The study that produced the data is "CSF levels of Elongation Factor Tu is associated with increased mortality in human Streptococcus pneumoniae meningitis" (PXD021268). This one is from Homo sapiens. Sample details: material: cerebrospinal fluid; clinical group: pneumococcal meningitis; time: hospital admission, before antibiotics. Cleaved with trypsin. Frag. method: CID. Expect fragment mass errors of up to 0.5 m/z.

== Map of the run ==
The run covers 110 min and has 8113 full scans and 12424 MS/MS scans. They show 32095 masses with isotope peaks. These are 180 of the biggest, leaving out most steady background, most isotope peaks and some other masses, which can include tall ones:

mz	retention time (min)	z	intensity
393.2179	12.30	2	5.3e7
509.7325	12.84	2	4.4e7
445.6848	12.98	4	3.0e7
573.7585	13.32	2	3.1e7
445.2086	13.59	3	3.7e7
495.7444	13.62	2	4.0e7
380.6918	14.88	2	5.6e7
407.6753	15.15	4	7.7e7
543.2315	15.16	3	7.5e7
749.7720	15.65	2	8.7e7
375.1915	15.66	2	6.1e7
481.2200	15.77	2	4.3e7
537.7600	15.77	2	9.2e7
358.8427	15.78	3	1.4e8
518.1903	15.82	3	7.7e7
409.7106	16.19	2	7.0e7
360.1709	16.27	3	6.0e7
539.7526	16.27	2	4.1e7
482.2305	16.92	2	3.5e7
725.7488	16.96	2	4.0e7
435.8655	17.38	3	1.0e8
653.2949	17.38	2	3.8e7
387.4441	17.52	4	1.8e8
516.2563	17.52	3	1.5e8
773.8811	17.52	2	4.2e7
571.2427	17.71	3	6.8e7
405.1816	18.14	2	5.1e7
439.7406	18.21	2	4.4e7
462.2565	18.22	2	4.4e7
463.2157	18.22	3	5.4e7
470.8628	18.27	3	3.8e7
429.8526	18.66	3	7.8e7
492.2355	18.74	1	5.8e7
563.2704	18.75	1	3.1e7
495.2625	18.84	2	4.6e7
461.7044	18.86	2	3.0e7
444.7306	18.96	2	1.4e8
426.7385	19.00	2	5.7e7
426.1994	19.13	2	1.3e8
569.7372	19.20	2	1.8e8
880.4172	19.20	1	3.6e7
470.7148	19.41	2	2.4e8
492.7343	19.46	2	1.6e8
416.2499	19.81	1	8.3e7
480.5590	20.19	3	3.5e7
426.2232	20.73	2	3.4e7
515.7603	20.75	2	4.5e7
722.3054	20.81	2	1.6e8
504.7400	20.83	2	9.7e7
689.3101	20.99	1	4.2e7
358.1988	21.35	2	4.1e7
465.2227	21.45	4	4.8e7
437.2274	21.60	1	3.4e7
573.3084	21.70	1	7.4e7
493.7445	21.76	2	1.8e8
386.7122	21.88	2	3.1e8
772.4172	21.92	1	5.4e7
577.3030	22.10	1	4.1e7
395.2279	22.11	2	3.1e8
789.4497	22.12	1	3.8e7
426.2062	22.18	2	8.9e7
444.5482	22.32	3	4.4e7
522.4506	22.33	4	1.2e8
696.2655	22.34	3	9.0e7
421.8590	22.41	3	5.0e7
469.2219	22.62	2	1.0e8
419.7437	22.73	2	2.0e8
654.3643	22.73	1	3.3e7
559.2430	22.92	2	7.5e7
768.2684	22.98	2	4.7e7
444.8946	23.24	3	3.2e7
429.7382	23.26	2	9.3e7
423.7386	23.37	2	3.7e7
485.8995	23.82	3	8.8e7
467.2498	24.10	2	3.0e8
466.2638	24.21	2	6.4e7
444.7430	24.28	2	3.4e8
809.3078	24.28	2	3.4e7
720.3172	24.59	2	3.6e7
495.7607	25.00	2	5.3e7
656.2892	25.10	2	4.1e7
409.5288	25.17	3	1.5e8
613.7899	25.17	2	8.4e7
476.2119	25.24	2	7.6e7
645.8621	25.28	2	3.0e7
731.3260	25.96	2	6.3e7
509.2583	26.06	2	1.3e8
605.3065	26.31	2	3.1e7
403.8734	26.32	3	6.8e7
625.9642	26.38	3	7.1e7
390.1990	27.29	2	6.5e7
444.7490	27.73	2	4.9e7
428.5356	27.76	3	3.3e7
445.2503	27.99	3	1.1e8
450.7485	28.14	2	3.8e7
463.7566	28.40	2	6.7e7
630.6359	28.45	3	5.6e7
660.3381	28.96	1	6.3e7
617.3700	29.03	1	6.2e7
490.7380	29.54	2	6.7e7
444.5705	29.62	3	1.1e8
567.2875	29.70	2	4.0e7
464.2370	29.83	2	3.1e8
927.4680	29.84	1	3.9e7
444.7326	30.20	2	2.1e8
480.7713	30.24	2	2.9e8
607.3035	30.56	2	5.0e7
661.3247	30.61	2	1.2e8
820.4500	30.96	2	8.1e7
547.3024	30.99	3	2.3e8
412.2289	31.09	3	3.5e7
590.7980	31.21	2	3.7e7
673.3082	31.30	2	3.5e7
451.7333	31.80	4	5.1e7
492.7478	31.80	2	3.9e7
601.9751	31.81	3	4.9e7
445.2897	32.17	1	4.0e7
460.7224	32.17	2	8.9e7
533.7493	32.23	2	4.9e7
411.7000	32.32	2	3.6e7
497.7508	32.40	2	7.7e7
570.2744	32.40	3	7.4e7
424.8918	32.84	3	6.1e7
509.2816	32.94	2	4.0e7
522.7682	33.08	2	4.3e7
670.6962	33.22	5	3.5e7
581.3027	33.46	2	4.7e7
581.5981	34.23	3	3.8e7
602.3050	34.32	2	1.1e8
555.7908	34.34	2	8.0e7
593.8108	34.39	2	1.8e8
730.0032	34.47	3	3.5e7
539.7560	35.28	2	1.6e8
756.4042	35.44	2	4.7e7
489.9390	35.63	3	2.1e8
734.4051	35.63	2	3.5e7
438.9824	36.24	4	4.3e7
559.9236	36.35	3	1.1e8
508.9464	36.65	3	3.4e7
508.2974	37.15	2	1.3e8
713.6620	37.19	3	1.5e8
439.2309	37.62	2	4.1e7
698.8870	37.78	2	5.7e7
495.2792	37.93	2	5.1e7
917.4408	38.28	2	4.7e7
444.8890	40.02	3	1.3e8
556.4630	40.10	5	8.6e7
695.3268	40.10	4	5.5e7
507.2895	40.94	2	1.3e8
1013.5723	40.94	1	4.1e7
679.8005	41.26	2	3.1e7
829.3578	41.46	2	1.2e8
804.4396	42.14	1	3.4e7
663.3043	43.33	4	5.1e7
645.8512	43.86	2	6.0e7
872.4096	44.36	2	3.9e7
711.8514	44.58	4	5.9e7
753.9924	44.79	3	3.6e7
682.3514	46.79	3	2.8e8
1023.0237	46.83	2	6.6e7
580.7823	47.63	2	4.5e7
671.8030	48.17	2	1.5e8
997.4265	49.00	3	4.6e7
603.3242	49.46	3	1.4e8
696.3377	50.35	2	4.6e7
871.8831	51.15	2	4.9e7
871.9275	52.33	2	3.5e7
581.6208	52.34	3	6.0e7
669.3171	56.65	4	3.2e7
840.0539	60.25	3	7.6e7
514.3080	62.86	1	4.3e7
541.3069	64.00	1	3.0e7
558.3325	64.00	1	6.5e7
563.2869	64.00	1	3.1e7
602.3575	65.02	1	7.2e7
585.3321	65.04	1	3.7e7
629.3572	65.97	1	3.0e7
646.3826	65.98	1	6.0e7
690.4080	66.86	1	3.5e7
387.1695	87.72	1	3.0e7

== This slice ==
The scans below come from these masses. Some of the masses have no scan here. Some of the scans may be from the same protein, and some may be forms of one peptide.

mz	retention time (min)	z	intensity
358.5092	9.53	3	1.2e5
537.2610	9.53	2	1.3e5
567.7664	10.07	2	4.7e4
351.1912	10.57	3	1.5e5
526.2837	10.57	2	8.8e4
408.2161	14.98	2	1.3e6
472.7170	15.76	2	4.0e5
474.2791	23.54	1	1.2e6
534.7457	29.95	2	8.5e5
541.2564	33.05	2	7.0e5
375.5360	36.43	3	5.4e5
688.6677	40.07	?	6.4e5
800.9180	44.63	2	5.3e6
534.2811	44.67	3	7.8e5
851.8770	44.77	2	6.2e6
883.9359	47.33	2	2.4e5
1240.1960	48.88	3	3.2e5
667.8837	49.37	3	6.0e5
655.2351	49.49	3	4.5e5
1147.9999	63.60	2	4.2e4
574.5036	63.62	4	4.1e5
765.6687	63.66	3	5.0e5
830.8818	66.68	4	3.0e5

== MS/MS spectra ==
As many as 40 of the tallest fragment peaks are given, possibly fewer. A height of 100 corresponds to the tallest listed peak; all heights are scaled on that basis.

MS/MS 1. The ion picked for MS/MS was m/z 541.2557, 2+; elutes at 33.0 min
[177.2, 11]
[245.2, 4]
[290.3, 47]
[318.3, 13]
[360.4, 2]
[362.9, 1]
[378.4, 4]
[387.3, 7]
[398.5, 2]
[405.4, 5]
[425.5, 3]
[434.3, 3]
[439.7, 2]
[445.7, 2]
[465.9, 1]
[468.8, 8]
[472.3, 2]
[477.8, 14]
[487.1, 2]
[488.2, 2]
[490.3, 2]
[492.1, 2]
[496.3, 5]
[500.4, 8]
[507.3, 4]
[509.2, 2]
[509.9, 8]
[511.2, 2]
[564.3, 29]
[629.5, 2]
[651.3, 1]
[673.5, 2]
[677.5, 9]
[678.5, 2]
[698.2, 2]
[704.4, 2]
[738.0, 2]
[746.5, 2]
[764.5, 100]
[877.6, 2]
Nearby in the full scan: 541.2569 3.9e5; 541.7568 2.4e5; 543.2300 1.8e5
Peptide candidates:
* (+57.02)-FISLGEAC(+57.02)K (strong)
From: Complement C3 (C3, P01024)
Annotated peaks: 378.4 y_3, 507.3 y_4, 564.3 y_5, 677.5 y_6, 764.5 y_7, 318.3 b_2, 405.4 b_3, 245.2 y_4-H2O^2, 387.3 b_3-H2O, 500.4 b_4-H2O, 177.2 a_1, 290.3 a_2, 678.5 y_6+i

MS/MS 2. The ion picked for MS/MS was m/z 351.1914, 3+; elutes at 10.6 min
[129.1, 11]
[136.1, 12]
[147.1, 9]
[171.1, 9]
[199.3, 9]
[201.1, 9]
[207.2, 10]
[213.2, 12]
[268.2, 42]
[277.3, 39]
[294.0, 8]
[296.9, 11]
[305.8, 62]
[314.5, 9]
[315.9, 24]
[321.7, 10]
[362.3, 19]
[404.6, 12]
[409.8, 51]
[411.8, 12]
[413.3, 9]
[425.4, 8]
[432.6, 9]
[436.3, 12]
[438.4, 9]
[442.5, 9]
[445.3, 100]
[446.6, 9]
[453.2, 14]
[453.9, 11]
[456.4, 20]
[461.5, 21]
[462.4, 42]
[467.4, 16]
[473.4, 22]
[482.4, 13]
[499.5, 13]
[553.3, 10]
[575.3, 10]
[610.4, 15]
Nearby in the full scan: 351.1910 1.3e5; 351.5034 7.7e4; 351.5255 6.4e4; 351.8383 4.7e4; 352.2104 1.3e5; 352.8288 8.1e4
Peptide candidates:
* KTVIGPDGHK (very strong)
From: Fibrinogen alpha chain (FGA, P02671)
Annotated peaks: 147.1 y_1, 456.4 y_4, 553.3 y_5, 277.3 y_5^2, 610.4 y_6, 305.8 y_6^2, 362.3 y_7^2, 411.8 y_8^2, 462.4 y_9^2, 442.5 b_4, 499.5 b_5, 425.4 b_4-NH3

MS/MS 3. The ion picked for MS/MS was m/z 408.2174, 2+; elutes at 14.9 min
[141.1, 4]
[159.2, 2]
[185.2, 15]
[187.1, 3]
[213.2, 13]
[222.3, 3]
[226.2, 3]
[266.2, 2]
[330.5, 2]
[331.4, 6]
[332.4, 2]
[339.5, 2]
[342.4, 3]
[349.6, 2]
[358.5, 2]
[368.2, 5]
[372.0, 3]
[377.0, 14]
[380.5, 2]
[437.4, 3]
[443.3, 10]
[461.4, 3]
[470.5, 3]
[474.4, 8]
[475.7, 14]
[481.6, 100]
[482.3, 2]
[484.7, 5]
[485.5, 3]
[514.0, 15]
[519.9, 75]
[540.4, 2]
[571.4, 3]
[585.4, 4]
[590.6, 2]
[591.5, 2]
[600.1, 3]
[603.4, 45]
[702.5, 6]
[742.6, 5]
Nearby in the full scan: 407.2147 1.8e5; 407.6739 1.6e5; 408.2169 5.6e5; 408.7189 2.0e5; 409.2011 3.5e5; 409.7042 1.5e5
Peptide candidates:
* IVEPTEK (very strong)
From: Complement C3 (C3, P01024)
Annotated peaks: 377.0 y_3, 474.4 y_4, 603.4 y_5, 702.5 y_6, 213.2 b_2, 342.4 b_3, 540.4 b_5, 585.4 y_5-H2O, 185.2 a_2

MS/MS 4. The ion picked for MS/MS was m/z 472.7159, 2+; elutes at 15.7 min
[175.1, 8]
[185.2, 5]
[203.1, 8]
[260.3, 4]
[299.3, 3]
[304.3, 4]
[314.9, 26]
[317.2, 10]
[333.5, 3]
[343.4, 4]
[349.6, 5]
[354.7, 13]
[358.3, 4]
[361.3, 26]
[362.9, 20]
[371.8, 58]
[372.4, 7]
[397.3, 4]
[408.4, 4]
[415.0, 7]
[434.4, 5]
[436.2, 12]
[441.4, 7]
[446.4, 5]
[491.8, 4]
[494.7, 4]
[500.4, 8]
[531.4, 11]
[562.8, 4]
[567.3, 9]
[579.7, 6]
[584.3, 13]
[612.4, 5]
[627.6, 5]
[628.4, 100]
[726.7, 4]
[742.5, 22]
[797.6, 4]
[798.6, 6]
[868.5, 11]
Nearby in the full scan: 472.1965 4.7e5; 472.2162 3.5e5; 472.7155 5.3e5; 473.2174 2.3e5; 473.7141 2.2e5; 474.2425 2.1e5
Peptide candidates:
* SDNPGLGER (strong)
From: Monocyte differentiation antigen CD14 (CD14, P08571)
Annotated peaks: 304.3 y_2, 361.3 y_3, 531.4 y_5, 628.4 y_6, 314.9 y_6^2, 742.5 y_7, 371.8 y_7^2, 203.1 b_2, 317.2 b_3, 584.3 b_6, 362.9 y_7-H2O^2, 185.2 b_2-H2O, 299.3 b_3-H2O, 397.3 b_4-NH3, 567.3 b_6-NH3, 175.1 y_1 or a_2

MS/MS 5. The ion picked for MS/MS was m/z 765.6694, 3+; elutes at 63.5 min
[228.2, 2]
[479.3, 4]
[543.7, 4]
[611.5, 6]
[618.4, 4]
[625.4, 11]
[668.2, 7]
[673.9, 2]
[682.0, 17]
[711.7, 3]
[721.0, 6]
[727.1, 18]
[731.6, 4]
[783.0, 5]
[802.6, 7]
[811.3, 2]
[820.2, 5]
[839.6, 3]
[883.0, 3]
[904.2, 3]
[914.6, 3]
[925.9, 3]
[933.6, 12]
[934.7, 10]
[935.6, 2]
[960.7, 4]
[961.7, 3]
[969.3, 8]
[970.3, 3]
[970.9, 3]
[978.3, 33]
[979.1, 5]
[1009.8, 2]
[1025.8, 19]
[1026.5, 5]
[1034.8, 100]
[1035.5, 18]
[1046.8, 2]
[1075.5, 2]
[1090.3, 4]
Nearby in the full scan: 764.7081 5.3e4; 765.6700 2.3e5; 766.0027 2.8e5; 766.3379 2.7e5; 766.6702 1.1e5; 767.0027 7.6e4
Peptide candidates:
* VQLSNDFDEYIMAIEQTIK + a calcium ion in place of two protons (+37.947 Da) (site open) (strong)
From: Complement C3 (C3, P01024)
Annotated peaks: 618.4 y_5, 731.6 y_6, 802.6 y_7, 933.6 y_8, 1046.8 y_9, 978.3 y_16^2, 1034.8 y_17^2, 228.2 b_2, 625.4 b_10^2, 682.0 b_11^2, 783.0 b_13^2, 839.6 b_14^2, 904.2 b_15^2, 1025.8 y_17-H2O^2

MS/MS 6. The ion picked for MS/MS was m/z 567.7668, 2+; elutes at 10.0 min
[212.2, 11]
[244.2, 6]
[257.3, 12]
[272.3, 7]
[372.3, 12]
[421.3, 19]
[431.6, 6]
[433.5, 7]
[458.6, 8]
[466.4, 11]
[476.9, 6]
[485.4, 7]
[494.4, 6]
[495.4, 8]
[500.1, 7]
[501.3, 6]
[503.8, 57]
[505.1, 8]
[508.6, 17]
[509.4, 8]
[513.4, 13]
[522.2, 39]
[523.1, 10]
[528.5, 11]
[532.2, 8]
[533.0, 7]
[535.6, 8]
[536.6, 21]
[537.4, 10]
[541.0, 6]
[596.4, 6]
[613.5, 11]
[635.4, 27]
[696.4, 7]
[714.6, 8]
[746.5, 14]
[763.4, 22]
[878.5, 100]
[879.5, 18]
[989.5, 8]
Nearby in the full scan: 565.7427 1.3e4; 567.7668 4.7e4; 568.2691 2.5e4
Peptide candidates:
* (+57.02)-AKDQLTC(+57.02)NK (moderate)
From: Complement C3 (C3, P01024), if the peptide is right
Annotated peaks: 421.3 y_3, 522.2 y_4, 635.4 y_5, 763.4 y_6, 878.5 y_7, 503.8 y_8^2, 257.3 b_2, 372.3 b_3, 613.5 b_5, 714.6 b_6, 244.2 y_2-NH3, 746.5 y_6-NH3, 989.5 y_8-NH3, 596.4 b_5-NH3, 696.4 b_6-H2O, 523.1 y_4+i, 879.5 y_7+i

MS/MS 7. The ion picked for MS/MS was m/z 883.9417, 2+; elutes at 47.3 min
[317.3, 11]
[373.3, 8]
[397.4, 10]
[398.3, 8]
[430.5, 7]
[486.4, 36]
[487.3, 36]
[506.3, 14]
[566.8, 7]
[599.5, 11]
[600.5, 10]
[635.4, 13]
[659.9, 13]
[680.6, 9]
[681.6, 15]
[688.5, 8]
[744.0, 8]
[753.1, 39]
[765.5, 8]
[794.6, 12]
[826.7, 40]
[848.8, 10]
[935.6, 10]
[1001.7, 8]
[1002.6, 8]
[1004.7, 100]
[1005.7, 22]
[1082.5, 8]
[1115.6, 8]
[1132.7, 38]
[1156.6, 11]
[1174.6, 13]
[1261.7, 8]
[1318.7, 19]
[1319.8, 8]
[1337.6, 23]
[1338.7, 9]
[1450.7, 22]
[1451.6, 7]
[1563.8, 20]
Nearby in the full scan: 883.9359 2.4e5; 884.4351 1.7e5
Peptide candidates:
* DFWGEKPNLSYIIGK (strong)
From: Complement C3 (C3, P01024)
Annotated peaks: 317.3 y_3, 430.5 y_4, 680.6 y_6, 397.4 y_7^2, 1004.7 y_9, 1132.7 y_10, 566.8 y_10^2, 1261.7 y_11, 1318.7 y_12, 659.9 y_12^2, 753.1 y_13^2, 826.7 y_14^2, 506.3 b_4, 635.4 b_5, 1174.6 b_10, 1337.6 b_11, 1450.7 b_12, 1563.8 b_13, 1115.6 y_10-NH3, 744.0 y_13-H2O^2, 1156.6 b_10-H2O, 1005.7 y_9+i, 1338.7 b_11+i, 1451.6 b_12+i

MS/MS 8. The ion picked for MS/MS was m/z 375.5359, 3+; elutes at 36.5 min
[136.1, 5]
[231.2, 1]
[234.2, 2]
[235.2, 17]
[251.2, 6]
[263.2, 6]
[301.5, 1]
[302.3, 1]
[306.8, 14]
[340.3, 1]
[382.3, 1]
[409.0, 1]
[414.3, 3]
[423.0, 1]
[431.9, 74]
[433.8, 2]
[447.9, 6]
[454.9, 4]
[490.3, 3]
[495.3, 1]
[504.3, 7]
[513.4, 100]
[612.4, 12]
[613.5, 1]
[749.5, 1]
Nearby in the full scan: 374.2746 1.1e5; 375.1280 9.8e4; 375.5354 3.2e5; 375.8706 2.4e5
Peptide candidates:
* VYIHPFHLV (very strong)
From: Angiotensinogen (AGT, P01019)
Annotated peaks: 231.2 y_2, 612.4 y_5, 306.8 y_5^2, 749.5 y_6, 431.9 y_7^2, 263.2 b_2, 447.9 b_7^2, 235.2 a_2, 513.4 b_4 or y_8^2, 136.1 immonium Y, 613.5 y_5+i

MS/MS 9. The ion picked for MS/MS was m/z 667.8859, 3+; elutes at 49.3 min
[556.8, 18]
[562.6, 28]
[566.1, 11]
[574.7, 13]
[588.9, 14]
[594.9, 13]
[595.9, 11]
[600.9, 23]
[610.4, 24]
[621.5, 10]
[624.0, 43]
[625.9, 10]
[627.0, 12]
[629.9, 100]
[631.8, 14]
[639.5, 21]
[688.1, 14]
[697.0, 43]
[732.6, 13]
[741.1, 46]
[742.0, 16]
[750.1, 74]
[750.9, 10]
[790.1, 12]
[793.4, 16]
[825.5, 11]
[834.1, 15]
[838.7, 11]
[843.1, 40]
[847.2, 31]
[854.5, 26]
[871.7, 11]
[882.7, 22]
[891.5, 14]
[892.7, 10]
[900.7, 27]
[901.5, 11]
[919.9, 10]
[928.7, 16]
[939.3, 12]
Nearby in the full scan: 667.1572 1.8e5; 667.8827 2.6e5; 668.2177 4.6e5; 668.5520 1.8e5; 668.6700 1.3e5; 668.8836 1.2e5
Peptide candidates:
* DSDWPFC(+57.02)SDEDWNYK, carrying a calcium ion in place of two protons (+37.947 Da) at an undetermined site (weak)
From: Fibrinogen alpha chain (FGA, P02671), if the peptide is right
Annotated peaks: 610.4 y_4, 854.5 y_6, 750.1 y_11^2, 843.1 y_12^2, 900.7 y_13^2, 574.7 b_9^2, 639.5 b_10^2, 697.0 b_11^2, 790.1 b_12^2, 847.2 b_13^2, 928.7 b_14^2

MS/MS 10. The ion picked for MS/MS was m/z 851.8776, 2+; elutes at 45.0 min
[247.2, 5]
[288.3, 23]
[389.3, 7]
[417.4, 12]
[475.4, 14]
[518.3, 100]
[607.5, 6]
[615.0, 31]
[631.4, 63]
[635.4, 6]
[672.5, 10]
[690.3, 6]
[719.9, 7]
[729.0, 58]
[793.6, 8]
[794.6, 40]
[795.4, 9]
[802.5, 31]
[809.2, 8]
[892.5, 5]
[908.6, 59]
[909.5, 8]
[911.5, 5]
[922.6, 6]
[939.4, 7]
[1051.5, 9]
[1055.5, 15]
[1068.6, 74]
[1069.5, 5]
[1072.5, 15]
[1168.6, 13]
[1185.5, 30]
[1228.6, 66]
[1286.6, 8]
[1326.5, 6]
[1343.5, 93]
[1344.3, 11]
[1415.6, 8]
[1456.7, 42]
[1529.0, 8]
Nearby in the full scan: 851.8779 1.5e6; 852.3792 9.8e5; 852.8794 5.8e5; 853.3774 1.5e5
Peptide candidates:
* VFLDC(+57.02)C(+57.02)NYITELR (very strong)
From: Complement C3 (C3, P01024)
Annotated peaks: 288.3 y_2, 417.4 y_3, 518.3 y_4, 631.4 y_5, 794.6 y_6, 908.6 y_7, 1068.6 y_8, 1228.6 y_9, 615.0 y_9^2, 1343.5 y_10, 672.5 y_10^2, 1456.7 y_11, 729.0 y_11^2, 802.5 y_12^2, 247.2 b_2, 475.4 b_4, 635.4 b_5, 795.4 b_6, 1072.5 b_8, 1185.5 b_9, 1286.6 b_10, 1415.6 b_11, 1051.5 y_8-NH3, 1326.5 y_10-NH3, 719.9 y_11-H2O^2, 793.6 y_12-H2O^2, 892.5 b_7-NH3, 1055.5 b_8-NH3, 1168.6 b_9-NH3, 607.5 a_5, 1069.5 y_8+i, 1344.3 y_10+i

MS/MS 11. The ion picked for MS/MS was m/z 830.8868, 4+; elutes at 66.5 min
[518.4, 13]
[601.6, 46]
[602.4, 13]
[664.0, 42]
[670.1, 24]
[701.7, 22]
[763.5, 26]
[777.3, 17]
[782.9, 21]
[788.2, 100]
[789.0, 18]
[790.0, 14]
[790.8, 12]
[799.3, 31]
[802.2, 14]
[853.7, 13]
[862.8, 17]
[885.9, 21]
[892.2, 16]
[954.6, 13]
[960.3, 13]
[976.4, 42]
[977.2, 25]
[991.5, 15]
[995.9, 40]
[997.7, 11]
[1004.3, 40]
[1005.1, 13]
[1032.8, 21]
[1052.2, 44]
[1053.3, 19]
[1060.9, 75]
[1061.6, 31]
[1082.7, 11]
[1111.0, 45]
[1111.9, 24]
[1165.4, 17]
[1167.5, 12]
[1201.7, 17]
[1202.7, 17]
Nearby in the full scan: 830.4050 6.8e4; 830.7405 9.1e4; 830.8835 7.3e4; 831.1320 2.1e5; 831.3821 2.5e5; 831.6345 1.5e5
Peptide candidates:
* QDSLSSQNQLGVLPLSWDIPELVNMGQWK with a potassium ion in place of a proton (+37.956 Da); the site is not settled (weak)
From: Complement C3 (C3, P01024), if the peptide is right
Annotated peaks: 518.4 y_4, 763.5 y_6, 1201.7 y_10, 601.6 y_10^2, 976.4 y_16^2, 1032.8 y_17^2, 1111.0 y_19^2, 1167.5 y_20^2, 1004.3 b_18^2, 1060.9 b_19^2

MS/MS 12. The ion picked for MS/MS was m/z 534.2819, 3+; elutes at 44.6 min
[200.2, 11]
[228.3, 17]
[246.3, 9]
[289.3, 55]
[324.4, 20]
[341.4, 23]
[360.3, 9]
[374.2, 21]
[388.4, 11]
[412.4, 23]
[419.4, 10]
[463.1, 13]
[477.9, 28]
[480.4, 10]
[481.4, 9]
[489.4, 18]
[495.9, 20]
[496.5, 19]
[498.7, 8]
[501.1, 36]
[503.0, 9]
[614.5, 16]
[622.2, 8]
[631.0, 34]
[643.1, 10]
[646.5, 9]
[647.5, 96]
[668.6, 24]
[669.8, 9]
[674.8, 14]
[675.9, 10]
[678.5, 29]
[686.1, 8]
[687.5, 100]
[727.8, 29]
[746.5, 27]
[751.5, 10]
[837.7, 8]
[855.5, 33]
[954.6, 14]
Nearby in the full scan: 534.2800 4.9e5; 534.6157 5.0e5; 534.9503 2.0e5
Peptide candidates:
* NLIAIDSQVLC(+57.02)GAVK (very strong)
From: Complement C3 (C3, P01024)
Annotated peaks: 246.3 y_2, 647.5 y_6, 746.5 y_7, 631.0 y_12^2, 687.5 y_13^2, 228.3 b_2, 341.4 b_3, 412.4 b_4, 855.5 b_8, 954.6 b_9, 477.9 b_9^2, 614.5 b_11^2, 643.1 b_12^2, 419.4 b_8-H2O^2, 200.2 a_2, 324.4 b_3-NH3 or y_6^2, 678.5 b_13^2 or y_13-H2O^2

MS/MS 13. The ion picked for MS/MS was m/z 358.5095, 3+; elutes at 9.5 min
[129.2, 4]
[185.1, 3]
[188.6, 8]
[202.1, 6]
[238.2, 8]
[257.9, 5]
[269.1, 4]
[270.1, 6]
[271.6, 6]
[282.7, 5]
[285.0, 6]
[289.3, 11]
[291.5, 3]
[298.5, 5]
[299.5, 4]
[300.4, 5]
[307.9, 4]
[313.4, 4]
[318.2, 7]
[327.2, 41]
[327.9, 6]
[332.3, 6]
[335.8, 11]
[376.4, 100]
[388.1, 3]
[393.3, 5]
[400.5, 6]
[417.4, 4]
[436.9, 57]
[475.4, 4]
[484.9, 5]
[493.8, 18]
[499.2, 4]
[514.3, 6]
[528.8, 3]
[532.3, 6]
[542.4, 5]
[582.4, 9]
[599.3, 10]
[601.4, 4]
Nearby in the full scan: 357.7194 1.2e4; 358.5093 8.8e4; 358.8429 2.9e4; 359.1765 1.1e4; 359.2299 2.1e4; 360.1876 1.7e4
Peptide candidates:
* SNRPSGVSNR (very strong)
From: Immunoglobulin lambda variable 2-14 (IGLV2-14, P01704)
Annotated peaks: 289.3 y_2, 376.4 y_3, 475.4 y_4, 532.3 y_5, 436.9 y_8^2, 493.8 y_9^2, 202.1 b_2, 542.4 b_5, 599.3 b_6, 393.3 b_8^2, 185.1 b_2-NH3, 582.4 b_6-NH3

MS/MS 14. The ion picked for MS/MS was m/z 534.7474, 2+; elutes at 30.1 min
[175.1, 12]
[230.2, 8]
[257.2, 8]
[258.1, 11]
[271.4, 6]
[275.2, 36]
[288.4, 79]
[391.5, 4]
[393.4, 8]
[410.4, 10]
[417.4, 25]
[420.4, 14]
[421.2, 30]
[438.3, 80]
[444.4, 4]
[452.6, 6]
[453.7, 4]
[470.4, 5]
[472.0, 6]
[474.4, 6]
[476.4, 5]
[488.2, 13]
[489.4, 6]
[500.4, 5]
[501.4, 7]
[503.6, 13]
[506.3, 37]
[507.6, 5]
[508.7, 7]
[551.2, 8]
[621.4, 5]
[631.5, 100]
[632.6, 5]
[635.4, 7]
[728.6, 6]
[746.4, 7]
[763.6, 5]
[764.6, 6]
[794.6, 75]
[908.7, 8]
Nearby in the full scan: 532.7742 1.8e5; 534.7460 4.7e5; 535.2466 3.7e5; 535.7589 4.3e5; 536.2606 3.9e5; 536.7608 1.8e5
Compared with scan 10, this peptide measures about 634.26 Da lighter. Recurring here: that scan's y_2, y_3, y_5, y_6 and y_7. Moved by the same mass: that scan's b_8 to 438.3 (b_3 here), b_9 to 551.2 (b_4 here).
Peptide candidates:
* C(+57.02)NYITELR (very strong)
From: Complement C3 (C3, P01024)
Annotated peaks: 175.1 y_1, 288.4 y_2, 417.4 y_3, 631.5 y_5, 794.6 y_6, 908.7 y_7, 275.2 b_2, 438.3 b_3, 551.2 b_4, 271.4 y_2-NH3, 500.4 y_4-H2O, 501.4 y_4-NH3, 257.2 b_2-H2O, 258.1 b_2-NH3, 420.4 b_3-H2O, 421.2 b_3-NH3, 635.4 b_5-NH3, 763.6 b_6-H2O, 764.6 b_6-NH3, 410.4 a_3, 632.6 y_5+i

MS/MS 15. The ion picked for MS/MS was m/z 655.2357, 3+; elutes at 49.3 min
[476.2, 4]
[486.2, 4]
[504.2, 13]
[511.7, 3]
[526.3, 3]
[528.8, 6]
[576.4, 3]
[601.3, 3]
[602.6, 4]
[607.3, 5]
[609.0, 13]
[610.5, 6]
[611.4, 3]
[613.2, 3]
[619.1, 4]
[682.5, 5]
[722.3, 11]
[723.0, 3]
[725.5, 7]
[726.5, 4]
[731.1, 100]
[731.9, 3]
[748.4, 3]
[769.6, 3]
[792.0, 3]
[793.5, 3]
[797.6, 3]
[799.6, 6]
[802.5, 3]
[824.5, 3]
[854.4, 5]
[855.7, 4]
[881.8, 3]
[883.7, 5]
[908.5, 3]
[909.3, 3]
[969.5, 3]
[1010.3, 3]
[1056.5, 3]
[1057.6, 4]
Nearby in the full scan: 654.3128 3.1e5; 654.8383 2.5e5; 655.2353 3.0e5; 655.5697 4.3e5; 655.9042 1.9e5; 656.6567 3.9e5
Peptide candidates:
* DSDWPFC(+57.02)SDEDWNYK (very strong)
From: Fibrinogen alpha chain (FGA, P02671)
Annotated peaks: 610.5 y_4, 725.5 y_5, 854.4 y_6, 969.5 y_7, 1056.5 y_8, 528.8 y_8^2, 609.0 y_9^2, 682.5 y_10^2, 731.1 y_11^2, 504.2 b_4, 601.3 b_5, 748.4 b_6, 908.5 b_7, 486.2 b_4-H2O, 611.4 y_4+i, 726.5 y_5+i

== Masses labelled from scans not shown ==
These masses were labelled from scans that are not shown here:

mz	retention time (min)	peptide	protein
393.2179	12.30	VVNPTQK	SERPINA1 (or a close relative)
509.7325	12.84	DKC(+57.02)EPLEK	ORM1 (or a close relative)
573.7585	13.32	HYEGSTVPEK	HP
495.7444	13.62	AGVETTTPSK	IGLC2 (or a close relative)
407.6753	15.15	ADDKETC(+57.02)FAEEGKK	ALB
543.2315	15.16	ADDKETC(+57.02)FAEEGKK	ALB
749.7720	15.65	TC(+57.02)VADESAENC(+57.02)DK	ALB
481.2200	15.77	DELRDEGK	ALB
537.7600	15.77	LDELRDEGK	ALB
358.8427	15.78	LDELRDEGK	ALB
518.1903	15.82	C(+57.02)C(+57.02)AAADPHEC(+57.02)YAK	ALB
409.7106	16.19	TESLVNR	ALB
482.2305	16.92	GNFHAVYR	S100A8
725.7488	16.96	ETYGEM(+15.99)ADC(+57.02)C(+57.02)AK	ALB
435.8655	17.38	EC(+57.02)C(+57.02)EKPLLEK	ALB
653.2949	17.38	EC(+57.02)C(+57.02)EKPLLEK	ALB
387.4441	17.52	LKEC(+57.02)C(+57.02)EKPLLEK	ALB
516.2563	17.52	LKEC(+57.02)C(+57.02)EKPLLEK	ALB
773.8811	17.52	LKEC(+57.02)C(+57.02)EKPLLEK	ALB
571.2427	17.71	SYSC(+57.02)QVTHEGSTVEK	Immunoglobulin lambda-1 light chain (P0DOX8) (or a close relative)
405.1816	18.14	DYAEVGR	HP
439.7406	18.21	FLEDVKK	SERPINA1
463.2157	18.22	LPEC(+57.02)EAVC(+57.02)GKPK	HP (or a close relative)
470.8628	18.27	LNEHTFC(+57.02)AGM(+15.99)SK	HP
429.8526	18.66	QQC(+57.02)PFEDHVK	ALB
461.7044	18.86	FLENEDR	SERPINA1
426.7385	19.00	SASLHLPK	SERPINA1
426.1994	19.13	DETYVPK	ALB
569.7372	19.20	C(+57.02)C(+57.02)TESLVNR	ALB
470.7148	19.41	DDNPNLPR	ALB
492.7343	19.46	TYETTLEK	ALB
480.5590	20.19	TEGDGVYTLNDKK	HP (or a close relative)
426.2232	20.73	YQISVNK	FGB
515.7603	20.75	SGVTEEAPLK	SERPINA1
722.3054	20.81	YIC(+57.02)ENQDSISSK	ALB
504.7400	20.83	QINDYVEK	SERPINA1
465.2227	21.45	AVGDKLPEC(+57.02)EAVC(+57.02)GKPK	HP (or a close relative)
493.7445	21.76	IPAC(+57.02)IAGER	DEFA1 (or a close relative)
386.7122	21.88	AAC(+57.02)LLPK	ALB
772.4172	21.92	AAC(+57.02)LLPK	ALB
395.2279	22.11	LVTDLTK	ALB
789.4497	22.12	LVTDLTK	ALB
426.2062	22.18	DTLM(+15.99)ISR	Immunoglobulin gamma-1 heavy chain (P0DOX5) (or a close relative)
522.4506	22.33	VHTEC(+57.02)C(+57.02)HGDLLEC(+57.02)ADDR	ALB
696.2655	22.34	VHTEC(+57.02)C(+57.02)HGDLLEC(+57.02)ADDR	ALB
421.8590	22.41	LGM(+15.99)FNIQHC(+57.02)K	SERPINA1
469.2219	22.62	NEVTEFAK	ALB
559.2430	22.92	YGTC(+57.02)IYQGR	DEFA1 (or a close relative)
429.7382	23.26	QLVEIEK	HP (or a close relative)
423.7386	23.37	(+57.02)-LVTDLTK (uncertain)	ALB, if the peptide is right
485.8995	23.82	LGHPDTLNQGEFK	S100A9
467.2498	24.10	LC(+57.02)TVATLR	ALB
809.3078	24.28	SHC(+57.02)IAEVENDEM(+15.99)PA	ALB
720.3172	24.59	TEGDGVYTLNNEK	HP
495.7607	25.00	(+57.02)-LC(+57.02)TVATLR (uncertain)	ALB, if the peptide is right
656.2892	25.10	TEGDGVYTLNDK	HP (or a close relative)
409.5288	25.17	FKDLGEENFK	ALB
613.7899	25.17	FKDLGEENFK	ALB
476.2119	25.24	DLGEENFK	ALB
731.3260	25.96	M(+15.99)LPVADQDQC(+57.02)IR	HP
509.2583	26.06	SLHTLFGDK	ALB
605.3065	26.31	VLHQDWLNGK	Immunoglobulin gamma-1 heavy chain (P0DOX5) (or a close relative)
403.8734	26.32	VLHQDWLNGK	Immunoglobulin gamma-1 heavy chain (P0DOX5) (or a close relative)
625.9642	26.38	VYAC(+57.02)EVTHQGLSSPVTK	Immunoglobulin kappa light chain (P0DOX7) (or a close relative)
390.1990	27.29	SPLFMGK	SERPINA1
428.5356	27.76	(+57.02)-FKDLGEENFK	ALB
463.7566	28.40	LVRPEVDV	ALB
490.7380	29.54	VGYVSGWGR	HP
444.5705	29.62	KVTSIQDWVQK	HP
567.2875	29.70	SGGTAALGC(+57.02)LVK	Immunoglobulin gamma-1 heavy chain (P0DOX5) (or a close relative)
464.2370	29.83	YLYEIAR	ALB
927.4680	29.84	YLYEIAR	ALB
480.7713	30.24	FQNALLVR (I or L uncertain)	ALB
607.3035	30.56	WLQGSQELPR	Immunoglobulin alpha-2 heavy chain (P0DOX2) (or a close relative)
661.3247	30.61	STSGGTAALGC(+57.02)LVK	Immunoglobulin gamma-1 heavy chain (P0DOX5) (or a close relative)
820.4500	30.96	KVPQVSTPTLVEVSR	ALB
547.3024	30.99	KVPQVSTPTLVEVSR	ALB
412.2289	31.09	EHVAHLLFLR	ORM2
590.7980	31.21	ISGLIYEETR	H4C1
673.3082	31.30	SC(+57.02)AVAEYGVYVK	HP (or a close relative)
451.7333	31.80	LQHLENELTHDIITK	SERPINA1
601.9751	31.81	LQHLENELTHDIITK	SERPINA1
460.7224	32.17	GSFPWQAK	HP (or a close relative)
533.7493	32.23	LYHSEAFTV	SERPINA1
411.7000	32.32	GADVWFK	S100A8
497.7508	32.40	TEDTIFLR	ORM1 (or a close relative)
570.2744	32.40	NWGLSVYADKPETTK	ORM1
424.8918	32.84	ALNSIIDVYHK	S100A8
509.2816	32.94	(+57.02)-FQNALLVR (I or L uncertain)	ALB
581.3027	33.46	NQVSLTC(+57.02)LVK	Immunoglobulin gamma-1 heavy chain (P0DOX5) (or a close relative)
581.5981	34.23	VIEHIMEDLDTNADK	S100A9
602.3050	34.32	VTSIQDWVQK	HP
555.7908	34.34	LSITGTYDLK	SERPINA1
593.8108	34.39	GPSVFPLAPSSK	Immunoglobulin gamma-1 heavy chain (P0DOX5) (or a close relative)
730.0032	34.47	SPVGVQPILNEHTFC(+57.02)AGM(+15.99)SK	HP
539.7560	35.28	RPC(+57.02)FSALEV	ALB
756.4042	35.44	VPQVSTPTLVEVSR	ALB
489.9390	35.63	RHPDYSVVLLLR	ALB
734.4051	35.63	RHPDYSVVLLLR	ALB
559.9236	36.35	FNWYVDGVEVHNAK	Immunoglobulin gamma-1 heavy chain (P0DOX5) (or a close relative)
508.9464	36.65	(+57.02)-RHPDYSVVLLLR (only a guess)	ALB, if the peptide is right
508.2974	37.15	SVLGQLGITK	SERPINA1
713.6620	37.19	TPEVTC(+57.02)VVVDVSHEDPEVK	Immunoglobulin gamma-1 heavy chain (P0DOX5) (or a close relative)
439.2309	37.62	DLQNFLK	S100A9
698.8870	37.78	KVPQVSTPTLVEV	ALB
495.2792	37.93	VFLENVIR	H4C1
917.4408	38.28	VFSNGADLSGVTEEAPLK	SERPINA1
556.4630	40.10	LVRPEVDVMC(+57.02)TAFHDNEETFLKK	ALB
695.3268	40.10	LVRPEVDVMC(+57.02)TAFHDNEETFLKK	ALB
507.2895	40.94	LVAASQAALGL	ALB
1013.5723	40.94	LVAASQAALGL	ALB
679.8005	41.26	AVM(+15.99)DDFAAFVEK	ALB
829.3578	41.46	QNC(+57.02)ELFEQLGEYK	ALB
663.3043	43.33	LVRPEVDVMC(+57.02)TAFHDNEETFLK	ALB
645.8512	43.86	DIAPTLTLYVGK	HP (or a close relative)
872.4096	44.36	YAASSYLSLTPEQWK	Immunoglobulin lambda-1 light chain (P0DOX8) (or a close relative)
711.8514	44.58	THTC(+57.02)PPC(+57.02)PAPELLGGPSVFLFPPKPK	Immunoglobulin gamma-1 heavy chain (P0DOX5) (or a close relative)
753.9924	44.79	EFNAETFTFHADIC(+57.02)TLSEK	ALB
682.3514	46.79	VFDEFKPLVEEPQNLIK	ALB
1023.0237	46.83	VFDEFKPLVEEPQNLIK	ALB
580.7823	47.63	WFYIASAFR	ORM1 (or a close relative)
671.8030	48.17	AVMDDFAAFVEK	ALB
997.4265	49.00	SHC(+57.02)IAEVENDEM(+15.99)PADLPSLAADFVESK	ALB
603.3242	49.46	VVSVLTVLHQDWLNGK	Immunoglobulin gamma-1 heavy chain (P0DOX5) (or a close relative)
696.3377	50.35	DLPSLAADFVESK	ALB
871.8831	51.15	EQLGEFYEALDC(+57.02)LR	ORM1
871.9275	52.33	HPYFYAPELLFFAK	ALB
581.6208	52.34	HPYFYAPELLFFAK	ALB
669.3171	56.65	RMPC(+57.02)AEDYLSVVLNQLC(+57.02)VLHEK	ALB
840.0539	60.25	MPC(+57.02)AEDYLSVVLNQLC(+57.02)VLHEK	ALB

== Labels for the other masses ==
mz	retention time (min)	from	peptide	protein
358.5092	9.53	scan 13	SNRPSGVSNR	IGLV2-14
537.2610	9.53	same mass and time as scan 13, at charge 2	SNRPSGVSNR	IGLV2-14
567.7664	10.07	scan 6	(+57.02)-AKDQLTC(+57.02)NK (uncertain)	C3, if the peptide is right
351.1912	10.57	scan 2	KTVIGPDGHK	FGA
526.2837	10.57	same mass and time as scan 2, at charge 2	KTVIGPDGHK	FGA
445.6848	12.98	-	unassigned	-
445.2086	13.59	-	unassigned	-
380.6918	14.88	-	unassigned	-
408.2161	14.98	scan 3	IVEPTEK	C3
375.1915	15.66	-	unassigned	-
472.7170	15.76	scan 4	SDNPGLGER	CD14
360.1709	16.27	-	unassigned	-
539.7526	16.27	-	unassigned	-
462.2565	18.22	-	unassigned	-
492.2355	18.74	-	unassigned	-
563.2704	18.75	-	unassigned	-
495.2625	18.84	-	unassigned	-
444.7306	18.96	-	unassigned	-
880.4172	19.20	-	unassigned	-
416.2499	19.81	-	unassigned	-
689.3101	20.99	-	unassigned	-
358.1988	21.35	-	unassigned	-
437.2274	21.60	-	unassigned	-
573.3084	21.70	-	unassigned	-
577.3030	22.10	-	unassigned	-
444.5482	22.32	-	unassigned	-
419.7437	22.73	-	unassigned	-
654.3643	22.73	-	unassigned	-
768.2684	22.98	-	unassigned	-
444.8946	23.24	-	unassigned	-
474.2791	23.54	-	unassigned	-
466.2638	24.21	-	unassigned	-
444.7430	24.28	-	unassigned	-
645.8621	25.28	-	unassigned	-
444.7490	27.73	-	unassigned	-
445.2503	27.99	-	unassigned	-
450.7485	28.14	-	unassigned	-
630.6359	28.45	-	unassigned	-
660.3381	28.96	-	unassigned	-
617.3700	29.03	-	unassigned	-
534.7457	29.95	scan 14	C(+57.02)NYITELR	C3
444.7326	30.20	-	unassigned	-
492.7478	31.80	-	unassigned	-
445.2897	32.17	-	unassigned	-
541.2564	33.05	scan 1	(+57.02)-FISLGEAC(+57.02)K	C3
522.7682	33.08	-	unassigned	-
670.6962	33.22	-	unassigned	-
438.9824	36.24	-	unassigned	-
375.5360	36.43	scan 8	VYIHPFHLV	AGT
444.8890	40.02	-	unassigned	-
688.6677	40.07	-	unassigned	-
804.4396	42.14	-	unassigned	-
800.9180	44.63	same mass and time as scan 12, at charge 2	NLIAIDSQVLC(+57.02)GAVK	C3
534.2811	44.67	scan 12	NLIAIDSQVLC(+57.02)GAVK	C3
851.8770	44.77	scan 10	VFLDC(+57.02)C(+57.02)NYITELR	C3
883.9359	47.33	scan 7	DFWGEKPNLSYIIGK	C3
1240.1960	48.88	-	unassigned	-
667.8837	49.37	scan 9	DSDWPFC(+57.02)SDEDWNYK with a calcium ion in place of two protons (+37.947 Da) (unlocalised) (only a guess)	FGA, if the peptide is right
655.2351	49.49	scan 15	DSDWPFC(+57.02)SDEDWNYK	FGA
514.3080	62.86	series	probably a PEG-type polymer or detergent, one of a series 44.026 Da apart in neutral mass	-
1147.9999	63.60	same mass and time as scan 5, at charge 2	VQLSNDFDEYIMAIEQTIK and a calcium ion in place of two protons (+37.947 Da), position not fixed by the fragments	C3
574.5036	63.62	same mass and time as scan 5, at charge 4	VQLSNDFDEYIMAIEQTIK plus a calcium ion in place of two protons (+37.947 Da), site not determined	C3
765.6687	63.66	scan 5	VQLSNDFDEYIMAIEQTIK plus a calcium ion in place of two protons (+37.947 Da), site not determined	C3
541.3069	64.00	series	probably a PEG-type polymer or detergent, one of a series 44.026 Da apart in neutral mass	-
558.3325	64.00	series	probably a PEG-type polymer or detergent, one of a series 44.026 Da apart in neutral mass	-
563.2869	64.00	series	probably a PEG-type polymer or detergent, one of a series 44.026 Da apart in neutral mass	-
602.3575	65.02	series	probably a PEG-type polymer or detergent, one of a series 44.026 Da apart in neutral mass	-
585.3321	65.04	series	probably a PEG-type polymer or detergent, one of a series 44.026 Da apart in neutral mass	-
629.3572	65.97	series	probably a PEG-type polymer or detergent, one of a series 44.026 Da apart in neutral mass	-
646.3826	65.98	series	probably a PEG-type polymer or detergent, one of a series 44.026 Da apart in neutral mass	-
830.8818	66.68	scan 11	QDSLSSQNQLGVLPLSWDIPELVNMGQWK plus a potassium ion in place of a proton (+37.956 Da), site not determined (only a guess)	C3, if the peptide is right
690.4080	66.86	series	probably a PEG-type polymer or detergent, one of a series 44.026 Da apart in neutral mass	-
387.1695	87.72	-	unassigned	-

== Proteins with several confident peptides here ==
- Scans 1, 3, 5, 7, 10, 12 and 14: 7 peptides of Complement C3 (C3, P01024). These scans cover residues 235-241, 713-721, 723-735, 1091-1105, 1552-1570 and 1610-1624 of its 1663 residues. Scans 6 and 11 may belong here too.
- Scans 2 and 15: 2 peptides of Fibrinogen alpha chain (FGA, P02671). These scans cover residues 49-63 and 467-476 of its 866 residues. Scan 9 may belong here too.